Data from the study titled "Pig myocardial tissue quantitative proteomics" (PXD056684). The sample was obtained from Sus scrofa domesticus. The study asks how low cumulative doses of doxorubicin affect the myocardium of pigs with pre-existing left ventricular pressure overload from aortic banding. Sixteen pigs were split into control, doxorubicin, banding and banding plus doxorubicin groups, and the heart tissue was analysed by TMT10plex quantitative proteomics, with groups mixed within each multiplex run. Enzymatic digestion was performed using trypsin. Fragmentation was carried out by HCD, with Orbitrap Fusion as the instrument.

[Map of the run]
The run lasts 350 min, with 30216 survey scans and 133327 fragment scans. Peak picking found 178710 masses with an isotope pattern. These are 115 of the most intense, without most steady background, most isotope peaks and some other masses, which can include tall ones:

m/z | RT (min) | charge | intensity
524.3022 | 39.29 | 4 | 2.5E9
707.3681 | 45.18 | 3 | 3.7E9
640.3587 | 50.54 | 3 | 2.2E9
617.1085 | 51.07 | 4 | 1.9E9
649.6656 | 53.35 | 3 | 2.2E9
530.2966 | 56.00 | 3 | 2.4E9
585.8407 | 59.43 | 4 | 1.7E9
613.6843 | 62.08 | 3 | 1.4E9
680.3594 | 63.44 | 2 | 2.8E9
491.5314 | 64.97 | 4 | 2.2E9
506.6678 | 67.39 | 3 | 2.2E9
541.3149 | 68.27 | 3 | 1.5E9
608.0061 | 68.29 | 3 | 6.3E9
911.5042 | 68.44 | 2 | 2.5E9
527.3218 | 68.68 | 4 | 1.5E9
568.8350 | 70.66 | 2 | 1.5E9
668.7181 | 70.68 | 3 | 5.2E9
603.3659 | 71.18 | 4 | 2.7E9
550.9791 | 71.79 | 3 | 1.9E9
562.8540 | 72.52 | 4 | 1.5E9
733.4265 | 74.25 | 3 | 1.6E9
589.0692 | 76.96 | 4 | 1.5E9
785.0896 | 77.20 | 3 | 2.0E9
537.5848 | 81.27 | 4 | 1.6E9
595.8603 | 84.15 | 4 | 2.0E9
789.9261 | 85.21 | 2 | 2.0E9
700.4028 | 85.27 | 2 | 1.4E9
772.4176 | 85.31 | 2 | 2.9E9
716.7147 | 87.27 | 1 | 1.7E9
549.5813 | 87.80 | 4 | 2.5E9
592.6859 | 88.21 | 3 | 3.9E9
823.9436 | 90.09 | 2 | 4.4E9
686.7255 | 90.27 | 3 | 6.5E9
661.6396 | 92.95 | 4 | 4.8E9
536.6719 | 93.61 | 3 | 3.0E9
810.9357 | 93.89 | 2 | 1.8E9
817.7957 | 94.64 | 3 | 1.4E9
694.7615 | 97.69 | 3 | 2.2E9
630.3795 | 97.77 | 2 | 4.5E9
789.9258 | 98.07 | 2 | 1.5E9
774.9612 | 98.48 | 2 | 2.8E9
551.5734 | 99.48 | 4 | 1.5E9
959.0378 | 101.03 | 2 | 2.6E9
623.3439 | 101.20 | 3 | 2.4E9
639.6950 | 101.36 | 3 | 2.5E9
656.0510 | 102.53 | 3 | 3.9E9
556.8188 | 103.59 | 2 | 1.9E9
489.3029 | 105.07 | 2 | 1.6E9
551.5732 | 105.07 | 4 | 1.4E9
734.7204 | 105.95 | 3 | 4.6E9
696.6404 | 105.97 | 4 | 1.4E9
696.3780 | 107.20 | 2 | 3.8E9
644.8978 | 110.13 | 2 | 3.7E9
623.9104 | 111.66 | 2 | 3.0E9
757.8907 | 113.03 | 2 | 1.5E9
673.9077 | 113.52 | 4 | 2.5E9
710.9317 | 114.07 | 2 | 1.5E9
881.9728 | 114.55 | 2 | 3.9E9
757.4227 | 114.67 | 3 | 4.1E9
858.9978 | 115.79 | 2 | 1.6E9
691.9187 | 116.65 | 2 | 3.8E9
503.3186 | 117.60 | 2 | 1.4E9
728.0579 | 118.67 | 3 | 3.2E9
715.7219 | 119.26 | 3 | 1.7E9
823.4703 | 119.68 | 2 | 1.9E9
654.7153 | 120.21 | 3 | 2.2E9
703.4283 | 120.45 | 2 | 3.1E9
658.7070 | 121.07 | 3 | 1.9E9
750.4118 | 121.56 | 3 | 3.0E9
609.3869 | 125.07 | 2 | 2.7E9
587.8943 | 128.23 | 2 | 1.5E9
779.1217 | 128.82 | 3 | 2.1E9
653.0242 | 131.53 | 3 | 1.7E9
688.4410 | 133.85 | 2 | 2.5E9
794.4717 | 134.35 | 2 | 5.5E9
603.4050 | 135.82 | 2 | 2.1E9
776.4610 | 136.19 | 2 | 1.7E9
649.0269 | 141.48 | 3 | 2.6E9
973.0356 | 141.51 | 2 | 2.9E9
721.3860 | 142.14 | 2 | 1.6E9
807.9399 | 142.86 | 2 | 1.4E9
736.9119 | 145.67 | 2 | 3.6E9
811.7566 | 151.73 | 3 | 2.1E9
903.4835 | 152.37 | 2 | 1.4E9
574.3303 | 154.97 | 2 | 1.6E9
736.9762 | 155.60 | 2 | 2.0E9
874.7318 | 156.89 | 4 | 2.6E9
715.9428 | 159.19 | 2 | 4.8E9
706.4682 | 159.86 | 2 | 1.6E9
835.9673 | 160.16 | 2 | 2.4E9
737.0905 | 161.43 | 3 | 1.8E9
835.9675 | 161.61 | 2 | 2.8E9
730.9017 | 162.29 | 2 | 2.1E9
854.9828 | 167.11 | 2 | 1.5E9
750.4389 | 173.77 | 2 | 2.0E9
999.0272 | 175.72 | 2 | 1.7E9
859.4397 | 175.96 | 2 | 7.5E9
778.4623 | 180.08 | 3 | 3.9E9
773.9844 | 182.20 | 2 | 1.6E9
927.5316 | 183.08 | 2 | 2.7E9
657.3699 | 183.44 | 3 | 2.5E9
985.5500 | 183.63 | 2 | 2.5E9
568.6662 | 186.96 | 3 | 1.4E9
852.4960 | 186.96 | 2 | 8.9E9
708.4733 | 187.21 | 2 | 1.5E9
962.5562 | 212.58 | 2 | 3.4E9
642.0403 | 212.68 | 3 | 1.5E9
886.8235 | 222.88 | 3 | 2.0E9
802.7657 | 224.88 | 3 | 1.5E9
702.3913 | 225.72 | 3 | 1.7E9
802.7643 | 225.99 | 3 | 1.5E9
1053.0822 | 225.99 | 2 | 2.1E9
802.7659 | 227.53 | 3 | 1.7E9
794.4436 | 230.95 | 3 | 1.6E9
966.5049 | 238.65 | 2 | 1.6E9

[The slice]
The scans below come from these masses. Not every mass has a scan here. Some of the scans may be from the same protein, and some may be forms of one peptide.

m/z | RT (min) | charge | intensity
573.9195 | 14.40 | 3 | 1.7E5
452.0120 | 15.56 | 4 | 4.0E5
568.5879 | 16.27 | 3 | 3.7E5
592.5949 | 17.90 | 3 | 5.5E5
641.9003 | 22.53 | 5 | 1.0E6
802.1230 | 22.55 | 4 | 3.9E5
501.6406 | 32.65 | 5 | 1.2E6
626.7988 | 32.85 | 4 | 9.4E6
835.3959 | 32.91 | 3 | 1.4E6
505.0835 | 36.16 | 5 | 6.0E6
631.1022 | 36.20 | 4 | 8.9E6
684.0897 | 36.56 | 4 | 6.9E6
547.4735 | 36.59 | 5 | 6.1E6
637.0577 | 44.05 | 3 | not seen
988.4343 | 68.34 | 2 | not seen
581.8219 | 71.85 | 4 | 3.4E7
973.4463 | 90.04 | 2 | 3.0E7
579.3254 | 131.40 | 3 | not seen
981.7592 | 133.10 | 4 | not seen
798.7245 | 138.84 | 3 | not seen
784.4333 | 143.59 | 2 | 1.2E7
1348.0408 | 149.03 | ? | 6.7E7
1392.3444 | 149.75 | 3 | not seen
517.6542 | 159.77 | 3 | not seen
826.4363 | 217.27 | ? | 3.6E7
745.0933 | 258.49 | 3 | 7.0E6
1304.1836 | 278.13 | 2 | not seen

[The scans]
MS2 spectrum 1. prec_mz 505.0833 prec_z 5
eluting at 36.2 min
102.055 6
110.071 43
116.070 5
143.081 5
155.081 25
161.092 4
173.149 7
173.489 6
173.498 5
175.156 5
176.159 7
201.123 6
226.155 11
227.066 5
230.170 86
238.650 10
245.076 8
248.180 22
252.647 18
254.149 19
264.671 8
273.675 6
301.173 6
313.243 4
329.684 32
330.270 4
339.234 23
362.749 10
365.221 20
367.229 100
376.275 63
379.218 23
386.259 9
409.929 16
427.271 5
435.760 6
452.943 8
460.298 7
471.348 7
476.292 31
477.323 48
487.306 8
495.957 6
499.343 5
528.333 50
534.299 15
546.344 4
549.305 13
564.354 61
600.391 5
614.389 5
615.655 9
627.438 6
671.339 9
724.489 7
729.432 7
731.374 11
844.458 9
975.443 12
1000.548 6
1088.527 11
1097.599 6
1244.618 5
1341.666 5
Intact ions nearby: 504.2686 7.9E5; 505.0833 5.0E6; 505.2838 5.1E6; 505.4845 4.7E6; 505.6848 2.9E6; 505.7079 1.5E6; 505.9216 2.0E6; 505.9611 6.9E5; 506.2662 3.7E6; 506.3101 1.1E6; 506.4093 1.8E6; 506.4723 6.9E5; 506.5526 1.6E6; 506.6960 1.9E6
Best candidate: (tmt)-HHPGVLK(tmt)EEDEDISTK(tmt) (prob. 99%)
Marked peaks: [(102.055, "imm. E"), (110.071, "imm. H"), (155.081, "PG internal"), (201.123, "IS internal"), (227.066, "ED-H2O internal"), (230.170, "tag ion"), (245.076, "ED internal"), (252.647, "b2(2+)"), (254.149, "PGV internal"), (273.675, "y3-H2O(2+)"), (301.173, "b3(2+)"), (329.684, "b4(2+)"), (339.234, "a1"), (367.229, "b1"), (376.275, "y1"), (379.218, "b5(2+)"), (409.929, "b7(3+)"), (435.760, "b6(2+)"), (452.943, "b8(3+)"), (460.298, "y2-NH3"), (471.348, "LK(tmt) internal"), (476.292, "a2"), (477.323, "y2"), (487.306, "K(tmt)E internal"), (495.957, "b9(3+)"), (534.299, "b10(3+)"), (546.344, "y3-H2O"), (564.354, "y3"), (600.391, "LK(tmt)E internal"), (614.389, "b7(2+)"), (615.655, "b12(3+)"), (627.438, "GVLK(tmt) internal"), (724.489, "PGVLK(tmt) internal"), (729.432, "LK(tmt)EE internal"), (731.374, "K(tmt)EED internal"), (1000.548, "y14-H2O(2+)")]

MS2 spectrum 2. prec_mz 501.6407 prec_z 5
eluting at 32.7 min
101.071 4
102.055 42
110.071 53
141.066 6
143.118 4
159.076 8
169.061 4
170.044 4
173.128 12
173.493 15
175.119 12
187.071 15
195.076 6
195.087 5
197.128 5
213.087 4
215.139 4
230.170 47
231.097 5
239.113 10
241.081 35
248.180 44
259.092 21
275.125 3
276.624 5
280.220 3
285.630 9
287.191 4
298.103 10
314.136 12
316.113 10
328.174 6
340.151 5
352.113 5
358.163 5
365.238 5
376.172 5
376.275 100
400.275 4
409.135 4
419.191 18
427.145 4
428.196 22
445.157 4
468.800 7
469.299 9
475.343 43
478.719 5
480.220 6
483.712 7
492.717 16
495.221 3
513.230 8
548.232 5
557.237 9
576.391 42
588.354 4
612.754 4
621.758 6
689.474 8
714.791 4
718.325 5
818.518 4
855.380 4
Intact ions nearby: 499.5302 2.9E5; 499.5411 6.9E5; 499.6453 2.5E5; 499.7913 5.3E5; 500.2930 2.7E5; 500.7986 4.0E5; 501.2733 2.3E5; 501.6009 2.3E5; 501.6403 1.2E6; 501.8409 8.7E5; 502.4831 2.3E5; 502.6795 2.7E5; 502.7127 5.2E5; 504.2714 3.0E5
Best candidate: HTHHGLGDEEEEGEEEITVK(tmt) (prob. 99%)
Marked peaks: [(102.055, "imm. E"), (110.071, "imm. H"), (159.076, "EG-CO internal"), (169.061, "EG-H2O internal"), (187.071, "EG internal"), (195.087, "HG internal"), (197.128, "IT-H2O internal"), (215.139, "IT internal"), (230.170, "tag ion"), (231.097, "EE-CO internal"), (239.113, "b2"), (241.081, "EE-H2O internal"), (259.092, "EE internal"), (275.125, "HH internal"), (276.624, "b5-H2O(2+)"), (285.630, "b5(2+)"), (298.103, "EEG-H2O internal"), (316.113, "EEG internal"), (358.163, "b3-H2O"), (376.172, "b3"), (376.275, "y1"), (419.191, "b8-H2O(2+)"), (428.196, "b8(2+)"), (445.157, "EEEG internal"), (475.343, "y2"), (483.712, "b9-H2O(2+)"), (492.717, "b9(2+)"), (495.221, "b4-H2O"), (513.230, "b4"), (548.232, "b10-H2O(2+)"), (557.237, "b10(2+)"), (576.391, "y3"), (612.754, "b11-H2O(2+)"), (621.758, "b11(2+)"), (689.474, "y4"), (714.791, "b13(2+)"), (818.518, "y5"), (855.380, "b8")]

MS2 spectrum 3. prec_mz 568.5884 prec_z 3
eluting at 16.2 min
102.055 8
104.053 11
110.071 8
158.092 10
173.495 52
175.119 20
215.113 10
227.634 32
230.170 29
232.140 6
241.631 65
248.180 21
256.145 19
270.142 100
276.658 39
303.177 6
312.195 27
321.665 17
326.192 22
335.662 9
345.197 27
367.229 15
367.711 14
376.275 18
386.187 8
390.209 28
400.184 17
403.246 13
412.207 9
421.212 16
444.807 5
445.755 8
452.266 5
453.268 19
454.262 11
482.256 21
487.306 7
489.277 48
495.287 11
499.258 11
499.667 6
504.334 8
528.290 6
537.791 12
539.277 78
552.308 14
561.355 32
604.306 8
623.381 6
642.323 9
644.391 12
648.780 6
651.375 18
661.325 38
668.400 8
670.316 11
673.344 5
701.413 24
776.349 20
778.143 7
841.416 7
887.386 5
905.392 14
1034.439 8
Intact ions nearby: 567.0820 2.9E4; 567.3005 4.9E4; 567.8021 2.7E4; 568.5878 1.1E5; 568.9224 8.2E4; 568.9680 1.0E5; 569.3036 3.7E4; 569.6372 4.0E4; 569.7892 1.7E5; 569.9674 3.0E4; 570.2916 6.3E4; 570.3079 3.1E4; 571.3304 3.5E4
Best candidate: (tmt)-DHGMEEDGDVSAGR (prob. 99%)
Marked peaks: [(102.055, "imm. E"), (104.053, "imm. M"), (110.071, "imm. H"), (158.092, "y1-NH3"), (175.119, "y1"), (215.113, "y2-NH3"), (230.170, "tag ion"), (232.140, "y2"), (241.631, "b2(2+)"), (270.142, "b3(2+)"), (303.177, "y3"), (335.662, "b4(2+)"), (345.197, "b1"), (390.209, "y4"), (400.184, "b5(2+)"), (454.262, "a2"), (482.256, "b2"), (489.277, "y5"), (539.277, "b3"), (604.306, "y6"), (642.323, "a4"), (661.325, "y7"), (670.316, "b4"), (776.349, "y8"), (887.386, "y9-H2O"), (905.392, "y9"), (1034.439, "y10")]

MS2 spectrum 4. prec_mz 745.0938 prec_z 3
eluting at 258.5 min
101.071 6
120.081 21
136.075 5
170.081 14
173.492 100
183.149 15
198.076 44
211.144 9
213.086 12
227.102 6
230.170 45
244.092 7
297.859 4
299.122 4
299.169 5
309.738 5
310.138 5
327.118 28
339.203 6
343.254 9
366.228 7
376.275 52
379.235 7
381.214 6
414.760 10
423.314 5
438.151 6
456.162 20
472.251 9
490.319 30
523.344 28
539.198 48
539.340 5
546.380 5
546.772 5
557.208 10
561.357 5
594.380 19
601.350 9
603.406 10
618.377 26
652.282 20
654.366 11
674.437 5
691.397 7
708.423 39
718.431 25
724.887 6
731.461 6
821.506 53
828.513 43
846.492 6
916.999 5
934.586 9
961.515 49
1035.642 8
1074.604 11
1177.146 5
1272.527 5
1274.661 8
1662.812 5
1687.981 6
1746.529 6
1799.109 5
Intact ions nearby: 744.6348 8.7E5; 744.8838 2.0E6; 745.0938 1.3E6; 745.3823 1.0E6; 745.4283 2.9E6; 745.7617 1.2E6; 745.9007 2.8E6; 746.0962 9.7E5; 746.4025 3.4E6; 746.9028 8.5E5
Best candidate: (tmt)-LFLDQDLMSLPIQNK(tmt) (prob. 99%)
Marked peaks: [(101.071, "imm. Q"), (120.081, "imm. F"), (230.170, "tag ion"), (339.203, "PIQ internal"), (343.254, "b1"), (376.275, "y1"), (414.760, "y5(2+)"), (490.319, "b2"), (601.350, "y3-NH3"), (603.406, "b3"), (618.377, "y3"), (718.431, "b4"), (731.461, "y4"), (828.513, "y5"), (846.492, "b5"), (961.515, "b6"), (1074.604, "b7"), (1274.661, "b9-H2O")]

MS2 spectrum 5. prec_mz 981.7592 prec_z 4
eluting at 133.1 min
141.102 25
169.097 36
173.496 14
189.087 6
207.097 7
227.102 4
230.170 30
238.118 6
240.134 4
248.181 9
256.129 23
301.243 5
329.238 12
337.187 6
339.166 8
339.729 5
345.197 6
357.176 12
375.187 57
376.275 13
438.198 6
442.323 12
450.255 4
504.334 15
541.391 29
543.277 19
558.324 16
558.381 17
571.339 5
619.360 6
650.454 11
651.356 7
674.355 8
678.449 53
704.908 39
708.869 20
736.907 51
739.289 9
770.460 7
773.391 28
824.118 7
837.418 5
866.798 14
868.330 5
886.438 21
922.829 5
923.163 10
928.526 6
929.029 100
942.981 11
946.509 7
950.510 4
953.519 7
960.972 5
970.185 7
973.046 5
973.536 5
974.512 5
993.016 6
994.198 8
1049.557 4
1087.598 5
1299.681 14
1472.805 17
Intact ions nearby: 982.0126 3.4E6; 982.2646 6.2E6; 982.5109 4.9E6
Best candidate: (tmt)-VLVHPPQDGEDEPELVQK(tmt)EPAAAATTAEPAPAST (prob. 99%)
Marked peaks: [(189.087, "y2-H2O"), (207.097, "y2"), (230.170, "tag ion"), (238.118, "PAS-H2O internal"), (240.134, "PAA internal"), (256.129, "PAS internal"), (301.243, "a1"), (329.238, "b1"), (337.187, "PAPA internal"), (339.729, "b4(2+)"), (357.176, "y4-H2O"), (375.187, "y4"), (438.198, "PPQD internal"), (442.323, "b2"), (541.391, "b3"), (543.277, "y6"), (558.324, "b8(2+)"), (650.454, "a4"), (651.356, "b10(2+)"), (678.449, "b4"), (708.869, "b11(2+)"), (773.391, "b12(2+)"), (866.798, "b19(3+)"), (886.438, "b14(2+)"), (922.829, "b21(3+)"), (923.163, "b21(3+) 13C"), (942.981, "b15(2+)"), (946.509, "b22(3+)"), (970.185, "b23(3+)")]

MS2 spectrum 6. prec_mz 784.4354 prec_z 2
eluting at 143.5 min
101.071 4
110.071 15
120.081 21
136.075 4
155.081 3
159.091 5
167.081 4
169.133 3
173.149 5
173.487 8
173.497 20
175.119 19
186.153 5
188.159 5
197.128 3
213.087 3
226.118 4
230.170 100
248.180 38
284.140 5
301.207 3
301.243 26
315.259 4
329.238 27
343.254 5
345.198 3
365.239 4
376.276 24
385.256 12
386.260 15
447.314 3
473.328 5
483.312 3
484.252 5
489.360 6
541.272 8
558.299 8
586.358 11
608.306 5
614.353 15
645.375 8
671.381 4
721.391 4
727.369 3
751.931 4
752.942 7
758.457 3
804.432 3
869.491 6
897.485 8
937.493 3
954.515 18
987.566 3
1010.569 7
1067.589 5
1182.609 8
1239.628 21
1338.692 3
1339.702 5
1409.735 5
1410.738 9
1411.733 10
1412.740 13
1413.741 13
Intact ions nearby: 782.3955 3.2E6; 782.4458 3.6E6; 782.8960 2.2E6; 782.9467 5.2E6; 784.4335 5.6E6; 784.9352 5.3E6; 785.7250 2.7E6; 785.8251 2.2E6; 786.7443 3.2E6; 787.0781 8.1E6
Best candidate: (tmt)-VGPMPWLGPQTR (prob. 99%)
Marked peaks: [(101.071, "imm. Q"), (159.091, "imm. W"), (175.119, "y1"), (230.170, "tag ion"), (301.243, "a1"), (329.238, "b1"), (386.260, "b2"), (483.312, "b3"), (484.252, "y4-NH3"), (541.272, "y5-NH3"), (558.299, "y5"), (586.358, "a4"), (614.353, "b4"), (671.381, "y6"), (869.491, "a6"), (897.485, "b6"), (937.493, "y8-NH3"), (954.515, "y8"), (1010.569, "b7"), (1067.589, "b8"), (1182.609, "y10"), (1239.628, "y11")]

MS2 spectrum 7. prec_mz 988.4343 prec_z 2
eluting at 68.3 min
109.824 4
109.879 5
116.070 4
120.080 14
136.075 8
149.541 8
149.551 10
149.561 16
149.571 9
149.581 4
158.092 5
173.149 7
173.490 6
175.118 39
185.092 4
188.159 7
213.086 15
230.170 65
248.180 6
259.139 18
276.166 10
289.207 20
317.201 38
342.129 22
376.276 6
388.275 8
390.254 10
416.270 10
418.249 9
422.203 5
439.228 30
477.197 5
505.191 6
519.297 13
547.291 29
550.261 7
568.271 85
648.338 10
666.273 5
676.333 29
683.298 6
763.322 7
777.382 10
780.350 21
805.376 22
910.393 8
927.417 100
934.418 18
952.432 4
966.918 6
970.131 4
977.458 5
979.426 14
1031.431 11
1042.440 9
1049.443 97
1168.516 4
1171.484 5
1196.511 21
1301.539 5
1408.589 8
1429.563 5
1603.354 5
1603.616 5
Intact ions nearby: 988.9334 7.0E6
Best candidate: (tmt)-STEEEEDFPDEYTR (prob. 99%)
Marked peaks: [(120.080, "imm. F"), (136.075, "imm. Y"), (158.092, "y1-NH3"), (175.118, "y1"), (185.092, "PD-CO internal"), (213.086, "PD internal"), (230.170, "tag ion"), (259.139, "y2-NH3"), (276.166, "y2"), (289.207, "a1"), (317.201, "b1"), (342.129, "PDE internal"), (390.254, "a2"), (418.249, "b2"), (422.203, "y3-NH3"), (439.228, "y3"), (505.191, "PDEY internal"), (519.297, "a3"), (547.291, "b3"), (550.261, "y4-H2O"), (568.271, "y4"), (648.338, "a4"), (666.273, "y5-NH3"), (676.333, "b4"), (683.298, "y5"), (763.322, "y6-NH3"), (777.382, "a5"), (780.350, "y6"), (805.376, "b5"), (910.393, "y7-NH3"), (927.417, "y7"), (934.418, "b6"), (979.426, "precursor-H2O(2+)"), (1031.431, "b7-H2O"), (1042.440, "y8"), (1049.443, "b7"), (1168.516, "a8"), (1171.484, "y9"), (1196.511, "b8"), (1408.589, "b10"), (1429.563, "y11")]

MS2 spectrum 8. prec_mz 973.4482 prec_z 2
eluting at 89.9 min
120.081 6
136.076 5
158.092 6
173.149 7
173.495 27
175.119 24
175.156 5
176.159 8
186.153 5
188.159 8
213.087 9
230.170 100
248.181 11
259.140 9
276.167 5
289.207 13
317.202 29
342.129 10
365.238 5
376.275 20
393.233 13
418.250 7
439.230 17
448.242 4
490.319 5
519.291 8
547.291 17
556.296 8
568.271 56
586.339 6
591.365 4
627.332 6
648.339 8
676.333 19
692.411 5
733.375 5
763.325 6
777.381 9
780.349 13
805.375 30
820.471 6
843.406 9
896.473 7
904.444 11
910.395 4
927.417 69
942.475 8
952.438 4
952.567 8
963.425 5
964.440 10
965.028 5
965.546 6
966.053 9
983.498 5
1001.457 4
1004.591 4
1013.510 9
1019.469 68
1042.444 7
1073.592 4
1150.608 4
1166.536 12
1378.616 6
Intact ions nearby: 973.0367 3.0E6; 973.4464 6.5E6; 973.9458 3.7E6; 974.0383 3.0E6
Best candidate: (tmt)-STEEEVDFPDEYTR (prob. 99%)
Marked peaks: [(120.081, "imm. F"), (136.076, "imm. Y"), (158.092, "y1-NH3"), (175.119, "y1"), (213.087, "PD internal"), (230.170, "tag ion"), (259.140, "y2-NH3"), (276.167, "y2"), (289.207, "a1"), (317.202, "b1"), (342.129, "PDE internal"), (418.250, "b2"), (439.230, "y3"), (519.291, "a3"), (547.291, "b3"), (568.271, "y4"), (648.339, "a4"), (676.333, "b4"), (763.325, "y6-NH3"), (777.381, "a5"), (780.349, "y6"), (805.375, "b5"), (904.444, "b6"), (910.395, "y7-NH3"), (927.417, "y7"), (964.440, "precursor-H2O(2+)"), (1001.457, "b7-H2O"), (1019.469, "b7"), (1042.444, "y8"), (1166.536, "b8"), (1378.616, "b10")]
Probable second peptide in the scan: (tmt)-YYASEVAIQTTNK(tmt), charge 2, m/z 973.54; its peaks: y1 376.275, y2 490.319, b2 556.296, y3 591.365, b3 627.332, y4 692.411, y5 820.471, b5 843.406, b6 942.475, y7 1004.591, b7 1013.510

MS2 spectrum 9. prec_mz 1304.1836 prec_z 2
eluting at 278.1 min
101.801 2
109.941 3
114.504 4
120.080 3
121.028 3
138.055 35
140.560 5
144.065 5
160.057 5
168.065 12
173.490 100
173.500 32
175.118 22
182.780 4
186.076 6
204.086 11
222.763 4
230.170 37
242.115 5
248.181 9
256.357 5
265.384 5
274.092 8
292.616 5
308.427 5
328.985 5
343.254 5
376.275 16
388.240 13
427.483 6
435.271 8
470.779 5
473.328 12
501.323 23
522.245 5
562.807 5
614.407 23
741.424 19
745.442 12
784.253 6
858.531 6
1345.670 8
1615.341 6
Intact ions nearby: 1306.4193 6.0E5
Best candidate: (tmt)-TGILMLNMGGPETVGEVQDFLR with an M+1 precursor (prob. 90%)
Marked peaks: [(120.080, "imm. F"), (175.118, "y1"), (230.170, "tag ion"), (388.240, "b2"), (435.271, "y3"), (473.328, "a3"), (501.323, "b3"), (614.407, "b4"), (745.442, "b5"), (858.531, "b6")]

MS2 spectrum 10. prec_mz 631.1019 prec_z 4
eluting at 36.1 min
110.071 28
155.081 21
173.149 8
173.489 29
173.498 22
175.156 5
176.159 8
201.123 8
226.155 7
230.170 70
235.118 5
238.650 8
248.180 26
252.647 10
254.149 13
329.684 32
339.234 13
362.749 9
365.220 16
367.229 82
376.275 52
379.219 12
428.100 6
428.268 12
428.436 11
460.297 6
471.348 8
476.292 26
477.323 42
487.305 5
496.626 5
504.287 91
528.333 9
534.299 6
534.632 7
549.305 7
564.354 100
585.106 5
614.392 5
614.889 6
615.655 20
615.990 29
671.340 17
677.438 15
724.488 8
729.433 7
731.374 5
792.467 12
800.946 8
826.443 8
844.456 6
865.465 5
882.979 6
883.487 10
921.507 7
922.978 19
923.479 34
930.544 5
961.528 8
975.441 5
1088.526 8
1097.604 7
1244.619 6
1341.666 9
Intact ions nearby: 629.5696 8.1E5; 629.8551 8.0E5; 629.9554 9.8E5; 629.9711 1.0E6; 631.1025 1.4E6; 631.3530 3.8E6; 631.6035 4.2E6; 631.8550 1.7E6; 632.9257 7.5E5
Same neutral mass as scan 1, at another charge and at about the same time. Shared peaks include scan 1's b4(2+), b5(2+), b7(2+), b10(3+), b12(3+), y1, y2 and y3.
Best candidate: (tmt)-HHPGVLK(tmt)EEDEDISTK(tmt) (prob. 99%)
Marked peaks: [(110.071, "imm. H"), (155.081, "PG internal"), (201.123, "IS internal"), (230.170, "tag ion"), (235.118, "HP internal"), (252.647, "b2(2+)"), (254.149, "PGV internal"), (329.684, "b4(2+)"), (339.234, "a1"), (367.229, "b1"), (376.275, "y1"), (379.219, "b5(2+)"), (460.297, "y2-NH3"), (471.348, "LK(tmt) internal"), (476.292, "a2"), (477.323, "y2"), (487.305, "K(tmt)E internal"), (504.287, "b2"), (534.299, "b10(3+)"), (534.632, "b10(3+) 13C"), (564.354, "y3"), (614.392, "b7(2+)"), (614.889, "b7(2+) 13C"), (615.655, "b12(3+)"), (615.990, "b12(3+) 13C"), (677.438, "y4"), (724.488, "PGVLK(tmt) internal"), (729.433, "LK(tmt)EE internal"), (731.374, "K(tmt)EED internal"), (792.467, "y5"), (800.946, "b10(2+)"), (826.443, "y10(2+)"), (865.465, "b11(2+)"), (882.979, "y11(2+)"), (883.487, "y11(2+) 13C"), (921.507, "y6"), (922.978, "b12(2+)"), (923.479, "b12(2+) 13C")]

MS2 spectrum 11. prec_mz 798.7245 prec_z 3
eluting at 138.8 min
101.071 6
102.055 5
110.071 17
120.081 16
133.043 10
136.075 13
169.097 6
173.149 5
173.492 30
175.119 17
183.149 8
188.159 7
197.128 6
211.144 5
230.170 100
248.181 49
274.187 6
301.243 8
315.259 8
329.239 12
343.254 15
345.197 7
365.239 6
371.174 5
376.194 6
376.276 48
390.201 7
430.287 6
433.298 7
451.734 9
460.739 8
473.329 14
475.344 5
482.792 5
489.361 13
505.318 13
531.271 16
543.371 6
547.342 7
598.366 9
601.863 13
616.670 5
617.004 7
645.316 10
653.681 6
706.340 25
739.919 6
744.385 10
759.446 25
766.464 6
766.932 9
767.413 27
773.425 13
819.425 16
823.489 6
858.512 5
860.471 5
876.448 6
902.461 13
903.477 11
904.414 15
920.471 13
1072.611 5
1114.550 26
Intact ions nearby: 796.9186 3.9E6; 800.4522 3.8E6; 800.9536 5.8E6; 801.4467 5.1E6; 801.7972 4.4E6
Best candidate: (tmt)-C(cam)STQLTLSC(cam)PLC(cam)VNPVC(cam)R (prob. 99%)
Marked peaks: [(101.071, "imm. Q"), (133.043, "imm. C(cam)"), (175.119, "y1"), (230.170, "tag ion"), (371.174, "C(cam)PL internal"), (390.201, "b1"), (531.271, "y4"), (645.316, "y5"), (706.340, "b4"), (744.385, "y6"), (819.425, "b5"), (902.461, "b6-H2O"), (904.414, "y7"), (920.471, "b6"), (1114.550, "y9")]

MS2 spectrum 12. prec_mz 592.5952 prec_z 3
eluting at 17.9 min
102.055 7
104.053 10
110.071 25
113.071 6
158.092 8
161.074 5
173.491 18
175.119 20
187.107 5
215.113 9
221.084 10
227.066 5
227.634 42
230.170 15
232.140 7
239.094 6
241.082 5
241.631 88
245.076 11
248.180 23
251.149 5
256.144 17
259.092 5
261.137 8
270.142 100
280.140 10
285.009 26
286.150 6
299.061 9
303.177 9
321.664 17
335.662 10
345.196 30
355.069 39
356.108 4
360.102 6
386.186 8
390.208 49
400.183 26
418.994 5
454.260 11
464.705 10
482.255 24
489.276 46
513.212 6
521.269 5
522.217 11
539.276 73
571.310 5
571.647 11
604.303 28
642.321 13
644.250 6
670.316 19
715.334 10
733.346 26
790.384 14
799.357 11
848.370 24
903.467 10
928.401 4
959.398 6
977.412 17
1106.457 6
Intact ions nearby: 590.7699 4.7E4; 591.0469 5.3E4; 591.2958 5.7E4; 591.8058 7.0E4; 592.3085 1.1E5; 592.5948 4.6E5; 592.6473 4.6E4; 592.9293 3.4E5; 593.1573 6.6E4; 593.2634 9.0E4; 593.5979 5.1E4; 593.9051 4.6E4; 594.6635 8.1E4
Best candidate: (tmt)-DHGMEEDEDVSAGR (prob. 99%)
Marked peaks: [(102.055, "imm. E"), (104.053, "imm. M"), (110.071, "imm. H"), (158.092, "y1-NH3"), (175.119, "y1"), (187.107, "VS internal"), (215.113, "y2-NH3"), (227.066, "ED-H2O internal"), (230.170, "tag ion"), (232.140, "y2"), (241.082, "EE-H2O internal"), (241.631, "b2(2+)"), (245.076, "ED internal"), (259.092, "EE internal"), (261.137, "b3-H2O(2+)"), (270.142, "b3(2+)"), (286.150, "y3-NH3"), (303.177, "y3"), (335.662, "b4(2+)"), (345.196, "b1"), (360.102, "DED internal"), (390.208, "y4"), (400.183, "b5(2+)"), (454.260, "a2"), (464.705, "b6(2+)"), (482.255, "b2"), (489.276, "y5"), (513.212, "b7-H2O(2+)"), (521.269, "b3-H2O"), (522.217, "b7(2+)"), (539.276, "b3"), (604.303, "y6"), (642.321, "a4"), (644.250, "b9(2+)"), (670.316, "b4"), (715.334, "y7-H2O"), (733.346, "y7"), (799.357, "b5"), (848.370, "y8"), (928.401, "b6"), (959.398, "y9-H2O"), (977.412, "y9"), (1106.457, "y10")]

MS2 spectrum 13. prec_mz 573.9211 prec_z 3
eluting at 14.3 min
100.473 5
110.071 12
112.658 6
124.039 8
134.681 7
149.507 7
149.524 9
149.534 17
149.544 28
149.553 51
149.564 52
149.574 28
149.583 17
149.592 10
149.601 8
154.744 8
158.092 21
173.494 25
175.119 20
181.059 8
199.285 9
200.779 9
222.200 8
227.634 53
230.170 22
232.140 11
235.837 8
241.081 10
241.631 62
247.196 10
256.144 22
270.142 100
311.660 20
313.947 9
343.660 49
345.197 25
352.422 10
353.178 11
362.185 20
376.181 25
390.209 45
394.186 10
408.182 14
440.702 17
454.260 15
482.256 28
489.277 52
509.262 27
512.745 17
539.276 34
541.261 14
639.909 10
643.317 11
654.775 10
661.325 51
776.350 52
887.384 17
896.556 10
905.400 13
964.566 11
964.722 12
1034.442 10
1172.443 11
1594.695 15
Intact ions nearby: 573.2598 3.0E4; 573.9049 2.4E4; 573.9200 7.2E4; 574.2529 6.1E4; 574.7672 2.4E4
Compared with scan 3, the neutral mass is about 16.00 Da heavier. Recurring here: scan 3's y1, y2, y4, y5, y7, y8, y9 and y10. Moved by the same mass, divided by the ion's charge: that scan's b4(2+) to 343.660, b5(2+) to 408.182.
Best candidate: (tmt)-DHGM(ox)EEDGDVSAGR (prob. 99%)
Marked peaks: [(110.071, "imm. H"), (158.092, "y1-NH3"), (175.119, "y1"), (230.170, "tag ion"), (232.140, "y2"), (241.631, "b2(2+)"), (270.142, "b3(2+)"), (343.660, "b4(2+)"), (345.197, "b1"), (390.209, "y4"), (408.182, "b5(2+)"), (454.260, "a2"), (482.256, "b2"), (489.277, "y5"), (539.276, "b3"), (643.317, "y7-H2O"), (661.325, "y7"), (776.350, "y8"), (887.384, "y9-H2O"), (905.400, "y9"), (1034.442, "y10")]

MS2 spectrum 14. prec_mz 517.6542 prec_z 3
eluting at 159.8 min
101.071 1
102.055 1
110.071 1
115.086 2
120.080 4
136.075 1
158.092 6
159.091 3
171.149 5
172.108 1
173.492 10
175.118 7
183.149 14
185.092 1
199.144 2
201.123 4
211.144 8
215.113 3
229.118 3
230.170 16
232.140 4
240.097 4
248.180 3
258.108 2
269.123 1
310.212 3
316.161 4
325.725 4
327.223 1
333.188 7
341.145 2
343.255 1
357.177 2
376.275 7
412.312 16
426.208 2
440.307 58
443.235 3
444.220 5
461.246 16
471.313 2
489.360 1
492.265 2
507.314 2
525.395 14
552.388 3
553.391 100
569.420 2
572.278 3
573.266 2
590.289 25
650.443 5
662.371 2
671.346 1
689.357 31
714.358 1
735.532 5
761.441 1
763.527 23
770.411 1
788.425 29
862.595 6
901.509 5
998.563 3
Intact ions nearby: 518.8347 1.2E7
Best candidate: (tmt)-PLIPIVVEQTGR (prob. 99%)
Marked peaks: [(101.071, "imm. Q"), (102.055, "imm. E"), (158.092, "y1-NH3"), (171.149, "VV-CO internal"), (175.118, "y1"), (183.149, "IP-CO internal"), (199.144, "VV internal"), (201.123, "VE-CO internal"), (211.144, "IP internal"), (215.113, "y2-NH3"), (229.118, "VE internal"), (230.170, "tag ion"), (232.140, "y2"), (240.097, "EQ-H2O internal"), (258.108, "EQ internal"), (310.212, "PIV internal"), (316.161, "y3-NH3"), (327.223, "b1"), (333.188, "y3"), (357.177, "VEQ internal"), (412.312, "a2"), (440.307, "b2"), (443.235, "y4-H2O"), (444.220, "y4-NH3"), (461.246, "y4"), (525.395, "a3"), (553.391, "b3"), (572.278, "y5-H2O"), (573.266, "y5-NH3"), (590.289, "y5"), (650.443, "b4"), (671.346, "y6-H2O"), (689.357, "y6"), (735.532, "a5"), (763.527, "b5"), (770.411, "y7-H2O"), (788.425, "y7"), (862.595, "b6"), (901.509, "y8"), (998.563, "y9")]

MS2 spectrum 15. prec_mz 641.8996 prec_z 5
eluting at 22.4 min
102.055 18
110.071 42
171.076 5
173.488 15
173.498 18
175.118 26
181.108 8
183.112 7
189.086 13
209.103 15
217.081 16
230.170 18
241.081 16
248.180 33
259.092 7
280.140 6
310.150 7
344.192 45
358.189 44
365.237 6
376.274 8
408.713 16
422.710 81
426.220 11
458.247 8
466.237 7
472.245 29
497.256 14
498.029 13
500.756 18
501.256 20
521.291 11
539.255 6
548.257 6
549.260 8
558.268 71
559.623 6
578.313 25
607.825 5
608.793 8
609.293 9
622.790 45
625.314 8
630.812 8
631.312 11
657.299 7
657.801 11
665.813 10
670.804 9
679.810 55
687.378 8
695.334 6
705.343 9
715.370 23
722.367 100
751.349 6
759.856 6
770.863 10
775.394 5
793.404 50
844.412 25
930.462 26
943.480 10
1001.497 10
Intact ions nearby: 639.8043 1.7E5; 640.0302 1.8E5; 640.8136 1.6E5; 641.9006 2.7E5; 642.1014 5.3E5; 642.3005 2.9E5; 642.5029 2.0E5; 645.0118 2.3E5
Best candidate: (tmt)-YQGHEVGDENISEEEGTTAHAPQAGGHR (prob. 99%)
Marked peaks: [(102.055, "imm. E"), (110.071, "imm. H"), (175.118, "y1"), (181.108, "AH-CO internal"), (189.086, "SE-CO internal"), (209.103, "AH internal"), (217.081, "SE internal"), (230.170, "tag ion"), (241.081, "EE-H2O internal"), (259.092, "EE internal"), (280.140, "AHA internal"), (310.150, "TAH internal"), (358.189, "b4(2+)"), (365.237, "a1"), (422.710, "b5(2+)"), (426.220, "y4"), (472.245, "b6(2+)"), (497.256, "y5"), (500.756, "b7(2+)"), (501.256, "y10(2+)"), (521.291, "b2"), (548.257, "PQAGGH internal"), (549.260, "b8-H2O(2+)"), (558.268, "b8(2+)"), (578.313, "b3"), (622.790, "b9(2+)"), (625.314, "y6"), (630.812, "y13(2+)"), (631.312, "y13(2+) 13C"), (670.804, "b10-H2O(2+)"), (679.810, "b10(2+)"), (687.378, "a4"), (695.334, "y14(2+)"), (705.343, "y7-NH3"), (715.370, "b4"), (722.367, "y7"), (759.856, "y15(2+)"), (770.863, "b12-H2O(2+)"), (793.404, "y8"), (844.412, "b5"), (930.462, "y9"), (943.480, "b6"), (1001.497, "y10")]

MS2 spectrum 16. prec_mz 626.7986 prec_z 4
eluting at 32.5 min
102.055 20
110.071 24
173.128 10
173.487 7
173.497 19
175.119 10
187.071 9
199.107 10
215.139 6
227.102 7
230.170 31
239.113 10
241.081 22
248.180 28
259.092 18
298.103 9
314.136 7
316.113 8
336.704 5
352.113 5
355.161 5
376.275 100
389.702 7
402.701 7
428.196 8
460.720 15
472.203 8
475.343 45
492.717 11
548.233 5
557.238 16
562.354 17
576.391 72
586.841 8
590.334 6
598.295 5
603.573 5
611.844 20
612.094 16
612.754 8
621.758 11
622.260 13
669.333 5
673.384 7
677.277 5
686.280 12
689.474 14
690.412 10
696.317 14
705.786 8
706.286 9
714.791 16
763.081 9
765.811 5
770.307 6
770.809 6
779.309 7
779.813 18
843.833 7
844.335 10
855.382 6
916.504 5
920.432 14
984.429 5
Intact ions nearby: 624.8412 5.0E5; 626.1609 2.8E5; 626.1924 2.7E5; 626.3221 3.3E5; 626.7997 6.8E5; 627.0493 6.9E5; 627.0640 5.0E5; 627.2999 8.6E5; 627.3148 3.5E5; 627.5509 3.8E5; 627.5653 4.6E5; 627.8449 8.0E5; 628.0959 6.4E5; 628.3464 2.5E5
Same neutral mass as scan 2, at another charge and at about the same time. The peaks in common include scan 2's b9(2+), b10(2+), b11(2+), b13(2+), y1, y2, y3 and y4.
Best candidate: HTHHGLGDEEEEGEEEITVK(tmt) (prob. 99%)
Marked peaks: [(102.055, "imm. E"), (110.071, "imm. H"), (187.071, "EG internal"), (215.139, "IT internal"), (230.170, "tag ion"), (239.113, "b2"), (241.081, "EE-H2O internal"), (259.092, "EE internal"), (298.103, "EEG-H2O internal"), (316.113, "EEG internal"), (376.275, "y1"), (428.196, "b8(2+)"), (475.343, "y2"), (492.717, "b9(2+)"), (548.233, "b10-H2O(2+)"), (557.238, "b10(2+)"), (576.391, "y3"), (612.754, "b11-H2O(2+)"), (621.758, "b11(2+)"), (622.260, "b11(2+) 13C"), (677.277, "b18(3+)"), (686.280, "b12(2+)"), (689.474, "y4"), (705.786, "b13-H2O(2+)"), (706.286, "b13-H2O(2+) 13C"), (714.791, "b13(2+)"), (770.307, "b14-H2O(2+)"), (770.809, "b14-H2O(2+) 13C"), (779.309, "b14(2+)"), (843.833, "b15(2+)"), (844.335, "b15(2+) 13C"), (855.382, "b8"), (984.429, "b9")]

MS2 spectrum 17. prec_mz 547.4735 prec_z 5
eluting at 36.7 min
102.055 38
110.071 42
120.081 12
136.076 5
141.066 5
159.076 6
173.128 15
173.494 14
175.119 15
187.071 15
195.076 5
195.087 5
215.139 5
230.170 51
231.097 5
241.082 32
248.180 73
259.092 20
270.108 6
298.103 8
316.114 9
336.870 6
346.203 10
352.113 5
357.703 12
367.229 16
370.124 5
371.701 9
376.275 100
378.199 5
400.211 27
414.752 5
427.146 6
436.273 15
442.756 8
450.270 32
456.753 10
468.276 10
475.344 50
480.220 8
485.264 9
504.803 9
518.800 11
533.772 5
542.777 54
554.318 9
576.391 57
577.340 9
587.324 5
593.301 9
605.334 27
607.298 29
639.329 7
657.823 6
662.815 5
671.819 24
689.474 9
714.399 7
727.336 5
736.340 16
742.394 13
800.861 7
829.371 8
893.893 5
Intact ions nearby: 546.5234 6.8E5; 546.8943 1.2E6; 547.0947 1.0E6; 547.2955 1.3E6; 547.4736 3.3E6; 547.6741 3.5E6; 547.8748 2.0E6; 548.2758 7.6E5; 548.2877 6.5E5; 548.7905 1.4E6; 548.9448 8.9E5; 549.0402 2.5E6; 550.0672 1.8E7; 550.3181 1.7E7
Relative to scan 2, the neutral mass is about 229.16 Da heavier. Recurring here: scan 2's y1, y2, y3 and y4. Moved by the same mass, divided by the ion's charge: that scan's b2 to 468.276, b3 to 605.334, b4 to 742.394, b5(2+) to 400.211, b8(2+) to 542.777.
Best candidate: (tmt)-HTHHGLGDEEEEGEEEITVK(tmt) (prob. 99%)
Marked peaks: [(102.055, "imm. E"), (110.071, "imm. H"), (159.076, "EG-CO internal"), (187.071, "EG internal"), (195.087, "HG internal"), (215.139, "IT internal"), (230.170, "tag ion"), (231.097, "EE-CO internal"), (241.082, "EE-H2O internal"), (259.092, "EE internal"), (298.103, "EEG-H2O internal"), (316.114, "EEG internal"), (367.229, "b1"), (371.701, "b4(2+)"), (376.275, "y1"), (400.211, "b5(2+)"), (450.270, "b2-H2O"), (456.753, "b6(2+)"), (468.276, "b2"), (475.344, "y2"), (485.264, "b7(2+)"), (533.772, "b8-H2O(2+)"), (542.777, "b8(2+)"), (576.391, "y3"), (577.340, "a3"), (587.324, "b3-H2O"), (605.334, "b3"), (607.298, "b9(2+)"), (662.815, "b10-H2O(2+)"), (671.819, "b10(2+)"), (689.474, "y4"), (714.399, "a4"), (727.336, "b11-H2O(2+)"), (736.340, "b11(2+)"), (742.394, "b4"), (800.861, "b12(2+)"), (829.371, "b13(2+)"), (893.893, "b14(2+)")]

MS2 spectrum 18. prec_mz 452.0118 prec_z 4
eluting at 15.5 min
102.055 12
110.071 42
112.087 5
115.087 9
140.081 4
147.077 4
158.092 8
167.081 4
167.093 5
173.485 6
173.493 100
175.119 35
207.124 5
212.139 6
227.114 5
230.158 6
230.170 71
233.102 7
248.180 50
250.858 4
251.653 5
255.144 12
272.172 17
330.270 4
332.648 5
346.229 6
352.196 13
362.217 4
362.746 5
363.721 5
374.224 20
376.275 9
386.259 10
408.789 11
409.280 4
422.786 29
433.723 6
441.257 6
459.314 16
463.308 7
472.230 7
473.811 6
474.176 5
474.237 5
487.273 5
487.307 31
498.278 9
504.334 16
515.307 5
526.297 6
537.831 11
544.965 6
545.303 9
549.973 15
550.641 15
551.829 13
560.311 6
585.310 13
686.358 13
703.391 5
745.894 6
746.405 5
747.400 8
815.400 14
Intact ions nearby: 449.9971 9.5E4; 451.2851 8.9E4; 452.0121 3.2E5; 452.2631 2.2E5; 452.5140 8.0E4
Best candidate: (tmt)-GSIK(tmt)EETSSRPR (prob. 99%)
Marked peaks: [(102.055, "imm. E"), (112.087, "imm. R-NH3"), (158.092, "y1-NH3"), (175.119, "y1"), (230.170, "tag ion"), (255.144, "y2-NH3"), (272.172, "y2"), (346.229, "a2"), (352.196, "y6(2+)"), (374.224, "b2"), (422.786, "b4(2+)"), (459.314, "a3"), (472.230, "y8-H2O(2+)"), (487.307, "b3"), (498.278, "y4-NH3"), (515.307, "y4"), (551.829, "b6(2+)"), (585.310, "y5-NH3"), (686.358, "y6-NH3"), (703.391, "y6"), (815.400, "y7-NH3")]

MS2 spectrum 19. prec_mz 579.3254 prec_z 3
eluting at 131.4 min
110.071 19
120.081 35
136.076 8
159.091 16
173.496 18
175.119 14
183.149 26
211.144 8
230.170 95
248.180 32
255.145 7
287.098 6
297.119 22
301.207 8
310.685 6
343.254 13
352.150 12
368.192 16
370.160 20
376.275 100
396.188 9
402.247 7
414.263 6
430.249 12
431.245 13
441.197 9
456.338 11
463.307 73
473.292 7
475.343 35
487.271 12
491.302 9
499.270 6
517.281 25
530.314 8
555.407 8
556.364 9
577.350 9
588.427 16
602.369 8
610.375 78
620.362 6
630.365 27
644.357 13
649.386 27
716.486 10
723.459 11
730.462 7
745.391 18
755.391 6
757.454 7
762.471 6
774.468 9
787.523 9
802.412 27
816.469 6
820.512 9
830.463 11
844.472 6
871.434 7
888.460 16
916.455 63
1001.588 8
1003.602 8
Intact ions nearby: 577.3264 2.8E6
Best candidate: (tmt)-AESLN(deam)GNPLFSK(tmt) (prob. 99%)
Marked peaks: [(120.081, "imm. F"), (183.149, "PL-CO internal"), (211.144, "PL internal"), (230.170, "tag ion"), (287.098, "N(deam)GN internal"), (301.207, "b1"), (376.275, "y1"), (430.249, "b2"), (463.307, "y2"), (499.270, "b3-H2O"), (517.281, "b3"), (602.369, "a4"), (610.375, "y3"), (630.365, "b4"), (723.459, "y4"), (745.391, "b5"), (802.412, "b6"), (820.512, "y5"), (888.460, "a7"), (916.455, "b7")]

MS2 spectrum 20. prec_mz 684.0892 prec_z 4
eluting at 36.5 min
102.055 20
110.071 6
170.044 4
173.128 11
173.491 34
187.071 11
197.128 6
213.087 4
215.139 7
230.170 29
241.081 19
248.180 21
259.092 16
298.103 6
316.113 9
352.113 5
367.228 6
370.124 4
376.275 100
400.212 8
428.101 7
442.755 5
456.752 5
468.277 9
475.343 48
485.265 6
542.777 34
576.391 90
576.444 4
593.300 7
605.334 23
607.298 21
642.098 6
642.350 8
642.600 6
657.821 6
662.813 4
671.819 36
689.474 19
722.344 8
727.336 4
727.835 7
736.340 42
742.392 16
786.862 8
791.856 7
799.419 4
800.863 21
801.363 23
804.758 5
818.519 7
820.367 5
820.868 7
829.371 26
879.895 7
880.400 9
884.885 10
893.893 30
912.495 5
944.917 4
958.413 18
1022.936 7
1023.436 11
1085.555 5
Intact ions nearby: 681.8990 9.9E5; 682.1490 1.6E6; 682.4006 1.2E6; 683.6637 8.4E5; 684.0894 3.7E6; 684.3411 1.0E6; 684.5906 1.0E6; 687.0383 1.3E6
The same neutral mass as scan 17, in a different charge state and at about the same time. Shared peaks include that scan's b11(2+), b12(2+), b13(2+), b14(2+), y1, y2, y3 and y4.
Best candidate: (tmt)-HTHHGLGDEEEEGEEEITVK(tmt) (prob. 99%)
Marked peaks: [(102.055, "imm. E"), (110.071, "imm. H"), (187.071, "EG internal"), (197.128, "IT-H2O internal"), (215.139, "IT internal"), (230.170, "tag ion"), (241.081, "EE-H2O internal"), (259.092, "EE internal"), (298.103, "EEG-H2O internal"), (316.113, "EEG internal"), (367.228, "b1"), (376.275, "y1"), (400.212, "b5(2+)"), (456.752, "b6(2+)"), (468.277, "b2"), (475.343, "y2"), (485.265, "b7(2+)"), (542.777, "b8(2+)"), (576.391, "y3"), (605.334, "b3"), (607.298, "b9(2+)"), (662.813, "b10-H2O(2+)"), (671.819, "b10(2+)"), (689.474, "y4"), (727.336, "b11-H2O(2+)"), (727.835, "b11-H2O(2+) 13C"), (736.340, "b11(2+)"), (742.392, "b4"), (791.856, "b12-H2O(2+)"), (799.419, "b5"), (800.863, "b12(2+)"), (801.363, "b12(2+) 13C"), (818.519, "y5"), (820.367, "b13-H2O(2+)"), (820.868, "b13-H2O(2+) 13C"), (829.371, "b13(2+)"), (884.885, "b14-H2O(2+)"), (893.893, "b14(2+)"), (912.495, "b6"), (958.413, "b15(2+)"), (1022.936, "b16(2+)"), (1023.436, "b16(2+) 13C")]

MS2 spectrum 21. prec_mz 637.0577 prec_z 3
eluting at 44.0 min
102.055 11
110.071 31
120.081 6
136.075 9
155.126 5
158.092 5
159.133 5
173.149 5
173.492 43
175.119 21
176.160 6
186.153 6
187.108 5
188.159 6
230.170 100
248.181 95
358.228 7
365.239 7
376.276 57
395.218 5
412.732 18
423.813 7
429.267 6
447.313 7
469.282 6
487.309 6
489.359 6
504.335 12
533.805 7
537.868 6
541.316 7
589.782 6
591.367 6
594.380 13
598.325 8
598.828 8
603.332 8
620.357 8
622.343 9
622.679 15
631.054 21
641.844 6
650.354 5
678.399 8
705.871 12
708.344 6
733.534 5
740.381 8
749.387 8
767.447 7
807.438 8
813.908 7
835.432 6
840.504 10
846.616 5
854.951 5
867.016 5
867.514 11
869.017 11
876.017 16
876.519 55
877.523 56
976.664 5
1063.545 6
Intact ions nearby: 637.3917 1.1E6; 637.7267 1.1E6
Best candidate: (tmt)-LFITDDELK(tmt)K(tmt) (prob. 85%)
Marked peaks: [(102.055, "imm. E"), (120.081, "imm. F"), (230.170, "tag ion"), (376.276, "y1"), (423.813, "y3(2+)"), (631.054, "precursor-H2O(3+)"), (733.534, "y2"), (767.447, "b9(2+)"), (846.616, "y3"), (1063.545, "b7")]

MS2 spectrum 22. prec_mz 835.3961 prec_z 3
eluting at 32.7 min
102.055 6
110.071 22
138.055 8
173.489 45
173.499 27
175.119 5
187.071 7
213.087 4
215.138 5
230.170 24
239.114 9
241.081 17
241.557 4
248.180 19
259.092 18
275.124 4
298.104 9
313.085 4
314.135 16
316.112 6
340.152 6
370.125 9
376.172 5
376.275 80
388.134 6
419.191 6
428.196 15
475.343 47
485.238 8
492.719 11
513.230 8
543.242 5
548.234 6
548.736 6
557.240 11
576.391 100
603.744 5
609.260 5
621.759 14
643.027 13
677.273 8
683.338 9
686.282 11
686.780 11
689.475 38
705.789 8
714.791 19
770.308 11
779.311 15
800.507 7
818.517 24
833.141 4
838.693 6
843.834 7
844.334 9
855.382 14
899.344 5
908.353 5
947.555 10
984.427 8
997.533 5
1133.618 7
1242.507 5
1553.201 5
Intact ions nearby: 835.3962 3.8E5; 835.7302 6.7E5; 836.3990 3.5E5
Same neutral mass as scan 2, in a different charge state and at about the same time. The peaks in common include scan 2's b10(2+), b11(2+), b13(2+), y1, y2, y3, y4 and y5.
Best candidate: HTHHGLGDEEEEGEEEITVK(tmt) (prob. 99%)
Marked peaks: [(102.055, "imm. E"), (110.071, "imm. H"), (187.071, "EG internal"), (215.138, "IT internal"), (230.170, "tag ion"), (239.114, "b2"), (241.081, "EE-H2O internal"), (259.092, "EE internal"), (275.124, "HH internal"), (298.104, "EEG-H2O internal"), (316.112, "EEG internal"), (370.125, "EEE-H2O internal"), (376.172, "b3"), (376.275, "y1"), (388.134, "EEE internal"), (419.191, "b8-H2O(2+)"), (428.196, "b8(2+)"), (475.343, "y2"), (485.238, "a4"), (492.719, "b9(2+)"), (513.230, "b4"), (548.234, "b10-H2O(2+)"), (548.736, "b10-H2O(2+) 13C"), (557.240, "b10(2+)"), (576.391, "y3"), (621.759, "b11(2+)"), (677.273, "b12-H2O(2+)"), (683.338, "b6"), (686.282, "b12(2+)"), (686.780, "b12(2+) 13C"), (689.475, "y4"), (705.789, "b13-H2O(2+)"), (714.791, "b13(2+)"), (770.308, "b14-H2O(2+)"), (779.311, "b14(2+)"), (800.507, "y5-H2O"), (818.517, "y5"), (843.834, "b15(2+)"), (844.334, "b15(2+) 13C"), (855.382, "b8"), (899.344, "b16-H2O(2+)"), (908.353, "b16(2+)"), (947.555, "y6"), (984.427, "b9"), (1133.618, "y8"), (1242.507, "b11")]

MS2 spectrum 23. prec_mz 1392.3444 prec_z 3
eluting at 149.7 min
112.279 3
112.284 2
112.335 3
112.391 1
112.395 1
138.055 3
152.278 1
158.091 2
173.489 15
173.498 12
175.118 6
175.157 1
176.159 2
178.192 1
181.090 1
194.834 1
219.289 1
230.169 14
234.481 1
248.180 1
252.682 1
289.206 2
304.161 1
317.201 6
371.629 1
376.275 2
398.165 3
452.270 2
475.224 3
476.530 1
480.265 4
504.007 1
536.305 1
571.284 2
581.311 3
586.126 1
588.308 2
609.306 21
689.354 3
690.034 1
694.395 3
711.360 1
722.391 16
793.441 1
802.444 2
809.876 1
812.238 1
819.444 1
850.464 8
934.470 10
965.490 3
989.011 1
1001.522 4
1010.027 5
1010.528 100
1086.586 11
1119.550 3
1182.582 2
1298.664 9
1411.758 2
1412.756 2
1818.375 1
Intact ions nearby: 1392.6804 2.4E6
Best candidate: not identified

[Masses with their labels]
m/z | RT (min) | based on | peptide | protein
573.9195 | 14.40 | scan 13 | (tmt)-DHGM(ox)EEDGDVSAGR | HRC
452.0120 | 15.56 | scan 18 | (tmt)-GSIK(tmt)EETSSRPR | HRC
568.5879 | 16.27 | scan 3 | (tmt)-DHGMEEDGDVSAGR | HRC
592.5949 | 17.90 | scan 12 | (tmt)-DHGMEEDEDVSAGR | a variant or close relative of HRC
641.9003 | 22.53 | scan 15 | (tmt)-YQGHEVGDENISEEEGTTAHAPQAGGHR | HRC
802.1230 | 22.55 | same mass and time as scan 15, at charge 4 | (tmt)-YQGHEVGDENISEEEGTTAHAPQAGGHR | HRC
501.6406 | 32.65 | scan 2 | HTHHGLGDEEEEGEEEITVK(tmt) | HRC
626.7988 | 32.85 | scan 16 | HTHHGLGDEEEEGEEEITVK(tmt) | HRC
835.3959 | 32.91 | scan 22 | HTHHGLGDEEEEGEEEITVK(tmt) | HRC
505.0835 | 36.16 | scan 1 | (tmt)-HHPGVLK(tmt)EEDEDISTK(tmt) | HRC
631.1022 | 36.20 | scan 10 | (tmt)-HHPGVLK(tmt)EEDEDISTK(tmt) | HRC
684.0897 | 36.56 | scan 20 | (tmt)-HTHHGLGDEEEEGEEEITVK(tmt) | HRC
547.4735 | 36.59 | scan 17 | (tmt)-HTHHGLGDEEEEGEEEITVK(tmt) | HRC
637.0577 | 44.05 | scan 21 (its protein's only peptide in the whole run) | (tmt)-LFITDDELK(tmt)K(tmt) | Transient receptor potential cation channel subfamily M member 3 (A0A8D1FJ80) (rests on one peptide)
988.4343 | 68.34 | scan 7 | (tmt)-STEEEEDFPDEYTR | a variant or close relative of HRC
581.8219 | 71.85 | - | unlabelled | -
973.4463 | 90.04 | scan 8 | (tmt)-STEEEVDFPDEYTR | HRC
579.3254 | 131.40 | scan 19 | (tmt)-AESLN(deam)GNPLFSK(tmt) | FECH
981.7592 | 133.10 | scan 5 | (tmt)-VLVHPPQDGEDEPELVQK(tmt)EPAAAATTAEPAPAST | CLPP
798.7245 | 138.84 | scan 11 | (tmt)-C(cam)STQLTLSC(cam)PLC(cam)VNPVC(cam)R | FECH
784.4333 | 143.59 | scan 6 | (tmt)-VGPMPWLGPQTR | FECH
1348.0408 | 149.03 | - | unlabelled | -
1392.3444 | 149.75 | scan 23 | unlabelled | -
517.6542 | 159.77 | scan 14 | (tmt)-PLIPIVVEQTGR | CLPP
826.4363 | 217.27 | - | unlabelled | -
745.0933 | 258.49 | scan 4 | (tmt)-LFLDQDLMSLPIQNK(tmt) | FECH
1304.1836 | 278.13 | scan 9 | (tmt)-TGILMLNMGGPETVGEVQDFLR with an M+1 precursor | FECH

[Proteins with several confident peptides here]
- Scans 1, 2, 3, 7, 8, 10, 12, 13, 15, 16, 17, 18, 20 and 22: 8 peptides of Histidine rich calcium binding protein (HRC, A0A8D0TWF8) or of its close relatives.
- Scans 4, 6, 9, 11 and 19: 5 peptides of Ferrochelatase (FECH, D0G7F9). These scans cover residues 67-88, 90-104, 303-314, 366-377 and 393-410 of its 421 residues.
- Scans 5 and 14: 2 peptides of ATP-dependent Clp protease proteolytic subunit (CLPP, A0A4X1VKX9). These scans cover residues 53-64 and 240-273 of its 273 residues.